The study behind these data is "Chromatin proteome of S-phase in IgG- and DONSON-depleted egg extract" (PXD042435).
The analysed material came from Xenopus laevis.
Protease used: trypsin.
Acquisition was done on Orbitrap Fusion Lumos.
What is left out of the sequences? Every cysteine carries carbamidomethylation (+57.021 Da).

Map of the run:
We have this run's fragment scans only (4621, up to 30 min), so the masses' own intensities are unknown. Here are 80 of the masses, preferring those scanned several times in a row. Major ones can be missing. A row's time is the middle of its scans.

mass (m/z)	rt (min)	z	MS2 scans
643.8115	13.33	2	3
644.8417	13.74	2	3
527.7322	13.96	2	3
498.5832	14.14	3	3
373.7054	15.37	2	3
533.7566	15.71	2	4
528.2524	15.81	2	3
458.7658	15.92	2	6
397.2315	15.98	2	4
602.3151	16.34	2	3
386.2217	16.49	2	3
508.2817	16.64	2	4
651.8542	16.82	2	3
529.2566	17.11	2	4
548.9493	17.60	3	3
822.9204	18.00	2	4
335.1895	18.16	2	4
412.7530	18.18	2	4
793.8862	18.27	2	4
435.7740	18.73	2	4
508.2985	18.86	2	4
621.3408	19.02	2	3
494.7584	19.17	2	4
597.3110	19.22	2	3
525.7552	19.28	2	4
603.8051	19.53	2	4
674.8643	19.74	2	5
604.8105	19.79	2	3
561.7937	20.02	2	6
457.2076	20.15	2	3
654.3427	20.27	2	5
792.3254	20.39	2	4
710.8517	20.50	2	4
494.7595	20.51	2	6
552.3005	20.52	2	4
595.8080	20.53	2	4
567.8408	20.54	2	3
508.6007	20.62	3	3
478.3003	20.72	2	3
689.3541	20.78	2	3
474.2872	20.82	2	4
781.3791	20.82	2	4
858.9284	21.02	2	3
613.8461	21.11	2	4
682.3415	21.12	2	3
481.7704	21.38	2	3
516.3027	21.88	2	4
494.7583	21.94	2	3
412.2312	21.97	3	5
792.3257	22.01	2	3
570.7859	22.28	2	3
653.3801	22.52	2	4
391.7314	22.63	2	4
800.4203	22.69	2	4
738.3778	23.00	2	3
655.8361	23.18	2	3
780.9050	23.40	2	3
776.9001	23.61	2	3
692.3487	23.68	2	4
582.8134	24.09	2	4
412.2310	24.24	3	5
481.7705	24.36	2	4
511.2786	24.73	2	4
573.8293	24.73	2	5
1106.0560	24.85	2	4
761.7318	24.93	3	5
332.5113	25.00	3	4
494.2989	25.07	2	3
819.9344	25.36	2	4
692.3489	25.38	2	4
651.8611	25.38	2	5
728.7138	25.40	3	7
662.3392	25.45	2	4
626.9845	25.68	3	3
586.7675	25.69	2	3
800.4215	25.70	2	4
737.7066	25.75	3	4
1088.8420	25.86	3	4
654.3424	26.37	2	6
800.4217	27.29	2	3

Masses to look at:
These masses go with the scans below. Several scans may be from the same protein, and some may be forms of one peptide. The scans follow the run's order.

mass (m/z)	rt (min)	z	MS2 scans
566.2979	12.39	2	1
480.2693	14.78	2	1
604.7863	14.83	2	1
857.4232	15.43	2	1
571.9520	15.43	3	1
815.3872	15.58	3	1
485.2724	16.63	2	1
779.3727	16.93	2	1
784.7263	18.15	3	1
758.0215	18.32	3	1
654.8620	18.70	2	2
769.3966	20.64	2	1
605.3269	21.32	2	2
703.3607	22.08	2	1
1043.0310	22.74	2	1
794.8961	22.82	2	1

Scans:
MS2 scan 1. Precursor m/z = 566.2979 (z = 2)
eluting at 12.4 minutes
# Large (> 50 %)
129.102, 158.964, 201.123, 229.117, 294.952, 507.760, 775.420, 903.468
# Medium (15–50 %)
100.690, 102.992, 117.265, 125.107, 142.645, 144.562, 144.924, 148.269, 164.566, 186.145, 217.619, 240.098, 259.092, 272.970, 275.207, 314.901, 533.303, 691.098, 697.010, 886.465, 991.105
Putative peptide: VEQLEEEKK (98%)
Annotated peaks: 129.102 is y1-H2O+, 201.123 is a2+, 229.117 is b2+, 275.207 is y2+, 507.760 is y8-H2O++, 775.420 is y6+, 886.465 is y7-NH3+, 903.468 is y7+

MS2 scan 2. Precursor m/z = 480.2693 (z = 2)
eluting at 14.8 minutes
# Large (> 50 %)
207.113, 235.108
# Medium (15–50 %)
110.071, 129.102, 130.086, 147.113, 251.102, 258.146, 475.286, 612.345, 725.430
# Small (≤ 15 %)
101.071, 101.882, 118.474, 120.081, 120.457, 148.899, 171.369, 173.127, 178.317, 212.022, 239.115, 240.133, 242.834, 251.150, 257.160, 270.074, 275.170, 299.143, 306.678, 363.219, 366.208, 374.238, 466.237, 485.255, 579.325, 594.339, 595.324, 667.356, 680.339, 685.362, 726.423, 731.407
Putative peptide: SFLHTVQK (99%)
Annotated peaks: 101.071 is immonium Q, 110.071 is immonium H, 120.081 is immonium F, 129.102 is y1-H2O+, 130.086 is y1-NH3+, 147.113 is y1+, 207.113 is a2+, 235.108 is b2+, 239.115 is internal-HT, 251.150 is internal-LH, 257.160 is y2-H2O+, 258.146 is y2-NH3+, 275.170 is y2+, 306.678 is y5++, 363.219 is y6++, 374.238 is y3+, 475.286 is y4+, 485.255 is b4+, 594.339 is y5-H2O+, 595.324 is y5-NH3+, 612.345 is y5+, 667.356 is b6-H2O+, 685.362 is b6+, 725.430 is y6+

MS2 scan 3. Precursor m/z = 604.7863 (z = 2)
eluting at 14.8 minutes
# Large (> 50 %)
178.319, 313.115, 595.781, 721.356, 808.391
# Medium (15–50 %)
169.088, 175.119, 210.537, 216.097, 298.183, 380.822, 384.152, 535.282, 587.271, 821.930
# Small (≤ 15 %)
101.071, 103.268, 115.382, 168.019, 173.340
Putative peptide: QSNASWSSSVR (99%)
Annotated peaks: 101.071 is a1+, 175.119 is y1+, 216.097 is b2+, 313.115 is b3-NH3+, 384.152 is b4-NH3+, 535.282 is y5+, 595.781 is precursor-H2O++, 721.356 is y6+, 808.391 is y7+

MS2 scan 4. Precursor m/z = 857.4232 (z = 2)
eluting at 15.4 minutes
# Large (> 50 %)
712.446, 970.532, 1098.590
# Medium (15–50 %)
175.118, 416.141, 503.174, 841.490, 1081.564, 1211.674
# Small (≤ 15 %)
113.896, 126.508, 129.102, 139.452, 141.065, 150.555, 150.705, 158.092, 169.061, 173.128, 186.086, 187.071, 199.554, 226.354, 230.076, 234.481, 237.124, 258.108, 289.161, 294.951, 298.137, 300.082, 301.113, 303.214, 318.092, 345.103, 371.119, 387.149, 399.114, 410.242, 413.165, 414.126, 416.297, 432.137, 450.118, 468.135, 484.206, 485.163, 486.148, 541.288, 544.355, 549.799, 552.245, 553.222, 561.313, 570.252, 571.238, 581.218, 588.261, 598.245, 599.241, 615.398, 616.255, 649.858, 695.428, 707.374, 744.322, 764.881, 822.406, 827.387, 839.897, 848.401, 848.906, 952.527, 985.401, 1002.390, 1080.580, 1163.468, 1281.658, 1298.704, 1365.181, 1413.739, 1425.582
Putative peptide: ANDDSIQEEPAQLKR (99%)
Annotated peaks: 158.092 is a2+, 169.061 is b2-NH3+, 175.118 is y1+, 186.086 is b2+, 230.076 is internal-ND, 258.108 is internal-QE, 298.137 is internal-EPA, 300.082 is internal-DDS-H2O, 301.113 is b3+, 303.214 is y2+, 318.092 is internal-DDS, 345.103 is internal-NDD, 387.149 is internal-QEE, 399.114 is b4-NH3+, 410.242 is internal-PAQL, 416.141 is b4+, 416.297 is y3+, 432.137 is internal-NDDS, 484.206 is internal-QEEP, 485.163 is b5-H2O+, 486.148 is b5-NH3+, 503.174 is b5+, 541.288 is y9-NH3++, 544.355 is y4+, 549.799 is y9++, 588.261 is a6+, 598.245 is b6-H2O+, 599.241 is b6-NH3+, 615.398 is y5+, 616.255 is b6+, 649.858 is y11++, 695.428 is y6-NH3+, 707.374 is y12++, 712.446 is y6+, 744.322 is b7+, 764.881 is y13++, 841.490 is y7+, 848.906 is precursor-NH3++, 952.527 is y8-H2O+, 970.532 is y8+, 1002.390 is b9+, 1080.580 is y9-H2O+, 1081.564 is y9-NH3+, 1098.590 is y9+, 1211.674 is y10+, 1281.658 is y11-NH3+, 1298.704 is y11+, 1413.739 is y12+

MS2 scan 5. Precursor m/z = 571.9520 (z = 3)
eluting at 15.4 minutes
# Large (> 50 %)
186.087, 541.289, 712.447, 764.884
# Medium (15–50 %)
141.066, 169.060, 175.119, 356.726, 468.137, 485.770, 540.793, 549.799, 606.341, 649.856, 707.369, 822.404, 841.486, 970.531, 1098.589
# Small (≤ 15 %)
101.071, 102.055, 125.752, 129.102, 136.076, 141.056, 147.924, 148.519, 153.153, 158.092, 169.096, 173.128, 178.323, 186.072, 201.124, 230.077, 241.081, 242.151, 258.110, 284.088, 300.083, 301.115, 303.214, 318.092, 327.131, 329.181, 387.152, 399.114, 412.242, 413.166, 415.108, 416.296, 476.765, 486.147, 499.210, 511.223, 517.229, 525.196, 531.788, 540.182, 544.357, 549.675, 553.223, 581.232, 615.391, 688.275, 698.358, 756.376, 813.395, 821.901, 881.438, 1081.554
The same neutral mass as scan 4, in a different charge state and at about the same time. Shared peaks include scan 4's y6+, y7+, y8+, y9+, y9++, y11++, y12++ and y13++.
Putative peptide: ANDDSIQEEPAQLKR (99%)
Annotated peaks: 101.071 is immonium Q, 102.055 is immonium E, 158.092 is a2+, 169.060 is b2-NH3+, 169.096 is internal-PA, 173.128 is internal-SI-CO, 175.119 is y1+, 186.087 is b2+, 201.124 is internal-SI, 230.077 is internal-ND, 242.151 is internal-IQ, 258.110 is internal-QE, 284.088 is b3-NH3+, 300.083 is internal-DDS-H2O, 301.115 is b3+, 303.214 is y2+, 318.092 is internal-DDS, 329.181 is internal-SIQ, 356.726 is y6++, 387.152 is internal-QEE, 399.114 is b4-NH3+, 412.242 is y7-H2O++, 416.296 is y3+, 476.765 is y8-H2O++, 485.770 is y8++, 486.147 is b5-NH3+, 540.793 is y9-H2O++, 541.289 is y9-NH3++, 544.357 is y4+, 549.799 is y9++, 606.341 is y10++, 615.391 is y5+, 649.856 is y11++, 698.358 is y12-H2O++, 707.369 is y12++, 712.447 is y6+, 756.376 is y13-NH3++, 764.884 is y13++, 813.395 is y14-NH3++, 821.901 is y14++, 822.404 is y14++ 13C, 841.486 is y7+, 970.531 is y8+, 1081.554 is y9-NH3+, 1098.589 is y9+

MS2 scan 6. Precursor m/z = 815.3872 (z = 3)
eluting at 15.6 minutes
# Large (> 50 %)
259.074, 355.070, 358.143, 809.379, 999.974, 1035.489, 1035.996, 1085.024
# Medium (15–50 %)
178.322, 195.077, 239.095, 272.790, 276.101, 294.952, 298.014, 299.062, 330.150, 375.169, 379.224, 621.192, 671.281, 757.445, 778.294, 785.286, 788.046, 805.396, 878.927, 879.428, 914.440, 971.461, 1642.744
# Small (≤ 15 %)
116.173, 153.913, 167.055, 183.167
Putative peptide: QM[+15.9949]VAGNAEPTPETTEDAQNIRR (90%)
Annotated peaks: 259.074 is b2-NH3+, 276.101 is b2+, 358.143 is b3-NH3+, 375.169 is b3+, 379.224 is y6++, 671.281 is b7-NH3+, 757.445 is y6+, 805.396 is y14-H2O++, 809.379 is precursor-H2O+++, 878.927 is y15++, 879.428 is y15++ 13C, 914.440 is y16++, 971.461 is y17++, 999.974 is y18++, 1035.489 is y19++, 1035.996 is y19++ 13C, 1085.024 is y20++

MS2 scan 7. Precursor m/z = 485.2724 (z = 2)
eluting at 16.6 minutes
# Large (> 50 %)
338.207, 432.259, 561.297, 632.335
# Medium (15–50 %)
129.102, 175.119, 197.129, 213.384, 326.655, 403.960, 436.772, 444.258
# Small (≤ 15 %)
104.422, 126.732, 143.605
Putative peptide: [-17.0265]-QLLAEKER (98%)
Annotated peaks: 175.119 is y1+, 197.129 is a2+, 338.207 is b3+, 432.259 is y3+, 561.297 is y4+, 632.335 is y5+

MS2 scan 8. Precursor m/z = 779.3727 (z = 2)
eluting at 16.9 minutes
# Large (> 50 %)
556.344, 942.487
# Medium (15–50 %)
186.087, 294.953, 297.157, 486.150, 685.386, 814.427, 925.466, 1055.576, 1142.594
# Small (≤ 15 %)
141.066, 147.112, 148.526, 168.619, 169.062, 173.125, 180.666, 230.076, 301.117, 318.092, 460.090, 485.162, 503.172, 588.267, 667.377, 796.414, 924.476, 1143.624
Relative to scan 4, the neutral mass is about 156.10 Da lighter. Shared peaks include scan 4's b2+, b3+ and b5+. Moved by the same mass: scan 4's y2+ to 147.112 (y1+ here), y6+ to 556.344 (y5+ here), y7+ to 685.386 (y6+ here), y8+ to 814.427 (y7+ here), y9+ to 942.487 (y8+ here).
Putative peptide: ANDDSIQEEPAQLK (99%)
Annotated peaks: 147.112 is y1+, 169.062 is b2-NH3+, 186.087 is b2+, 230.076 is internal-ND, 297.157 is internal-PAQ, 301.117 is b3+, 318.092 is internal-DDS, 485.162 is b5-H2O+, 486.150 is b5-NH3+, 503.172 is b5+, 556.344 is y5+, 667.377 is y6-H2O+, 685.386 is y6+, 796.414 is y7-H2O+, 814.427 is y7+, 924.476 is y8-H2O+, 925.466 is y8-NH3+, 942.487 is y8+, 1055.576 is y9+, 1142.594 is y10+

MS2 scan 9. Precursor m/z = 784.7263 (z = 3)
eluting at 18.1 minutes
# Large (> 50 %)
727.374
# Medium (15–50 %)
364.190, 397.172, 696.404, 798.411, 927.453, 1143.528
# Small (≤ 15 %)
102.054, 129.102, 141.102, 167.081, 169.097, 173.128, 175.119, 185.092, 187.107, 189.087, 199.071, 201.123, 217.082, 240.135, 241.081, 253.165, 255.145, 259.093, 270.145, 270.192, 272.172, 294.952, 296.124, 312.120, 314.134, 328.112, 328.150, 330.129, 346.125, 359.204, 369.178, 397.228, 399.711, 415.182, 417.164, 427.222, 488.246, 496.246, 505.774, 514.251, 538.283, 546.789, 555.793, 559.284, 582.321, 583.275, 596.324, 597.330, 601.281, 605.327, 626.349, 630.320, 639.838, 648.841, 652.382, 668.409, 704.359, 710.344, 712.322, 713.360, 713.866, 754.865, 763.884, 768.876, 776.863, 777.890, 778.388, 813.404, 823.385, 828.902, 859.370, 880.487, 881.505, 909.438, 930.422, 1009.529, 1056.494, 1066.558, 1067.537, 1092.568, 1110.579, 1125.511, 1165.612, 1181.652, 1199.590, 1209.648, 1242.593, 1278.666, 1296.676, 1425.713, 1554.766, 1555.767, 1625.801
Putative peptide: IRPETVPSETVSEEAPAAESPR (99%)
Annotated peaks: 102.054 is immonium E, 141.102 is internal-AP-CO, 167.081 is internal-PS-H2O, 169.097 is internal-AP, 173.128 is internal-TV-CO, 175.119 is y1+, 185.092 is internal-PS, 187.107 is internal-VS, 189.087 is internal-SE-CO, 199.071 is internal-SE-H2O, 201.123 is internal-TV, 217.082 is internal-SE, 240.135 is b4-NH3++, 241.081 is internal-EE-H2O, 253.165 is b2-NH3+, 255.145 is y2-NH3+, 259.093 is internal-EE, 270.192 is b2+, 272.172 is y2+, 296.124 is internal-PSE-H2O, 312.120 is internal-EEA-H2O, 314.134 is internal-PSE, 328.112 is internal-SEE-H2O, 328.150 is internal-PET, 330.129 is internal-EEA, 346.125 is internal-SEE, 359.204 is y3+, 364.190 is y7++, 369.178 is internal-EAPA, 397.228 is b7++, 399.711 is y8++, 415.182 is internal-PSET, 417.164 is internal-SEEA, 427.222 is internal-PETV, 488.246 is y4+, 514.251 is internal-PSETV, 546.789 is b10-H2O++, 555.793 is b10++, 559.284 is y5+, 596.324 is b11-H2O++, 597.330 is b5+, 601.281 is internal-PSETVS, 605.327 is b11++, 630.320 is y6+, 639.838 is b12-H2O++, 648.841 is b12++, 668.409 is a6+, 696.404 is b6+, 704.359 is b13-H2O++, 710.344 is y7-NH3+, 713.360 is b13++, 713.866 is b13++ 13C, 727.374 is y7+, 768.876 is b14-H2O++, 777.890 is b14++, 778.388 is b14++ 13C, 798.411 is y8+, 813.404 is b15++, 880.487 is b8+, 909.438 is y9-H2O+, 927.453 is y9+, 1009.529 is b9+, 1056.494 is y10+, 1092.568 is b10-H2O+, 1110.579 is b10+, 1125.511 is y11-H2O+, 1143.528 is y11+, 1181.652 is a11+, 1209.648 is b11+, 1242.593 is y12+, 1278.666 is b12-H2O+, 1296.676 is b12+, 1425.713 is b13+, 1554.766 is b14+, 1555.767 is b14+ 13C, 1625.801 is b15+

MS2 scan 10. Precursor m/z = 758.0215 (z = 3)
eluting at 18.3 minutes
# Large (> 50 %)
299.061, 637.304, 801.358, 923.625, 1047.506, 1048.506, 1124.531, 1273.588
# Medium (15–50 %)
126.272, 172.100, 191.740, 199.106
Putative peptide: QMVAGNAEPTPETTEDAQNIR (60%)
Annotated peaks: 637.304 is y11++, 801.358 is b8+, 1047.506 is y9+, 1048.506 is y9+ 13C, 1273.588 is y11+

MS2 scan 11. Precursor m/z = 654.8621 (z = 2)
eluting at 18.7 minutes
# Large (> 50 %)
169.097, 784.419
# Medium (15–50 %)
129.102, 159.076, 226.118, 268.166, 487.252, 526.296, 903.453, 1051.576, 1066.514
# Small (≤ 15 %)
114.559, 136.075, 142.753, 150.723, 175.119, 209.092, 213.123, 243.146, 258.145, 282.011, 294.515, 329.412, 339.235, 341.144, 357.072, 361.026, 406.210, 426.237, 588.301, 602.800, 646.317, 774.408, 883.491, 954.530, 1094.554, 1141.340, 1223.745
Putative peptide: SAVPAVPVTPENK (99%)
Annotated peaks: 129.102 is y1-H2O+, 159.076 is b2+, 169.097 is internal-PA, 243.146 is y2-H2O+, 258.145 is b3+, 268.166 is internal-AVP, 341.144 is internal-PEN, 426.237 is b5+, 487.252 is y4+, 526.296 is y10++, 588.301 is y5+, 784.419 is y7+, 883.491 is y8+, 954.530 is y9+, 1051.576 is y10+

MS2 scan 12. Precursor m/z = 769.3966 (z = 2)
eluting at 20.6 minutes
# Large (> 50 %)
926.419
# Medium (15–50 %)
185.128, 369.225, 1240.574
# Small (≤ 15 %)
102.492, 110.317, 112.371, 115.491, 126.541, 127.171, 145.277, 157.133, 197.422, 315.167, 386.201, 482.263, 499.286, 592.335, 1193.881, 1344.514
Putative peptide: IAISNLPDSEEPPR (90%)
Annotated peaks: 157.133 is a2+, 185.128 is b2+, 315.167 is internal-ISN, 369.225 is y3+, 386.201 is internal-AISN, 482.263 is b5-NH3+, 499.286 is b5+, 926.419 is y8+, 1240.574 is y11+

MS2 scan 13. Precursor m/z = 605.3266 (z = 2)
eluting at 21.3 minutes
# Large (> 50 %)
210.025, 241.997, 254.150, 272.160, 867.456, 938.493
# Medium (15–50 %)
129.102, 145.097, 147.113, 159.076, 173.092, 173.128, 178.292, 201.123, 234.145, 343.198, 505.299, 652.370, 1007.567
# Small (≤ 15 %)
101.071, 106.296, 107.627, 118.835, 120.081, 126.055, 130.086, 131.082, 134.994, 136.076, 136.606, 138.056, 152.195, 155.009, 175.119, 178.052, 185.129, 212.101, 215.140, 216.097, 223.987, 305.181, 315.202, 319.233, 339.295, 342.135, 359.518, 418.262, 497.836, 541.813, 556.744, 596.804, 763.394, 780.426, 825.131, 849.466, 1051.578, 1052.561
Putative peptide: ASLASQFSLASK (99%)
Annotated peaks: 101.071 is immonium Q, 120.081 is immonium F, 129.102 is y1-H2O+, 130.086 is y1-NH3+, 131.082 is a2+, 147.113 is y1+, 159.076 is b2+, 173.128 is internal-SL-CO, 185.129 is internal-LA, 201.123 is internal-SL, 216.097 is internal-SQ, 234.145 is y2+, 254.150 is b3-H2O+, 272.160 is b3+, 305.181 is y3+, 315.202 is a4+, 343.198 is b4+, 418.262 is y4+, 505.299 is y5+, 652.370 is y6+, 763.394 is y7-NH3+, 780.426 is y7+, 867.456 is y8+, 938.493 is y9+, 1051.578 is y10+

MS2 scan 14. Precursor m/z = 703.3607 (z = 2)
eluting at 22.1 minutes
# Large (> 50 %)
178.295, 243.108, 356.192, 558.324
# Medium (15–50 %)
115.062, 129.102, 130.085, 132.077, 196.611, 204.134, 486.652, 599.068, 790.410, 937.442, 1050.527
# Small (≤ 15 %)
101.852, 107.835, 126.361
Putative peptide: NQLLM[+15.9949]MTPGSIGK (95%)
Annotated peaks: 129.102 is y1-H2O+, 130.085 is y1-NH3+, 204.134 is y2+, 243.108 is b2+, 356.192 is b3+, 558.324 is y6+, 790.410 is y8+, 937.442 is y9+, 1050.527 is y10+

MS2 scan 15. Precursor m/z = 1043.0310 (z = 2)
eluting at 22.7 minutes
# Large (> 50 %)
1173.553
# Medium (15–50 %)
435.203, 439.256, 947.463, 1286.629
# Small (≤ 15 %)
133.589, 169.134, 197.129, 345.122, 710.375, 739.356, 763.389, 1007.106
Putative peptide: STPVLETALPESPSQICQK (90%)
Annotated peaks: 169.134 is internal-PV-CO, 197.129 is internal-PV, 435.203 is y3+, 439.256 is internal-PVLE, 710.375 is b7-H2O+, 763.389 is y6+, 947.463 is y8+, 1173.553 is y10+, 1286.629 is y11+

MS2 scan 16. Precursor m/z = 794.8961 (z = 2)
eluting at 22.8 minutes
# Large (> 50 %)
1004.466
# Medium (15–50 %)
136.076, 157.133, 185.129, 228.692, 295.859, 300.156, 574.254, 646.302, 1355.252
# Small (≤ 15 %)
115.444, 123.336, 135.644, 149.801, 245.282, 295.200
Putative peptide: AIDVSVPNFPADESK (90%)
Annotated peaks: 157.133 is a2+, 185.129 is b2+, 300.156 is b3+, 646.302 is y6+, 1004.466 is y9+

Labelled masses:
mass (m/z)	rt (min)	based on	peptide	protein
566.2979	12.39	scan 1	VEQLEEEKK	incenp-a (or a close relative)
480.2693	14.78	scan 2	SFLHTVQK	incenp-a (or a close relative)
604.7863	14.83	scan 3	QSNASWSSSVR	incenp-a
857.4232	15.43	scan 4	ANDDSIQEEPAQLKR	incenp-a
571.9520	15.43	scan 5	ANDDSIQEEPAQLKR	incenp-a
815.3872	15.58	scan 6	QM[+15.9949]VAGNAEPTPETTEDAQNIRR	incenp-a
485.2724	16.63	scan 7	[-17.0265]-QLLAEKER	incenp-a
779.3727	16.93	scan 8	ANDDSIQEEPAQLK	incenp-a
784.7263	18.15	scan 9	IRPETVPSETVSEEAPAAESPR	incenp-a
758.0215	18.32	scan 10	QMVAGNAEPTPETTEDAQNIR (uncertain)	incenp-a, if the peptide is right
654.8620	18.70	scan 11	SAVPAVPVTPENK	incenp-a
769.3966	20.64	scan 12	IAISNLPDSEEPPR	incenp-a
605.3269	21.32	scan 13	ASLASQFSLASK	incenp-a
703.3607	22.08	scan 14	NQLLM[+15.9949]MTPGSIGK	incenp-a
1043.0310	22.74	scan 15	STPVLETALPESPSQICQK	incenp-a
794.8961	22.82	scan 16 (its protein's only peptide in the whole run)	AIDVSVPNFPADESK	Glutamine--tRNA ligase (A0A974HMJ7) (rests on one peptide)

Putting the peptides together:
- Scans 1, 2, 3, 4, 5, 6, 7, 8, 9, 11, 12, 13, 14 and 15: 13 peptides of Inner centromere protein A (incenp-a, O13024). These scans cover residues 88-98, 108-122, 134-152, 194-206, 276-287, 337-358, 369-382, 387-408, 455-475, 549-557 and 654-661 of its 873 residues. 2 of the peptides could also come from a close relative. Scan 10 may belong here too.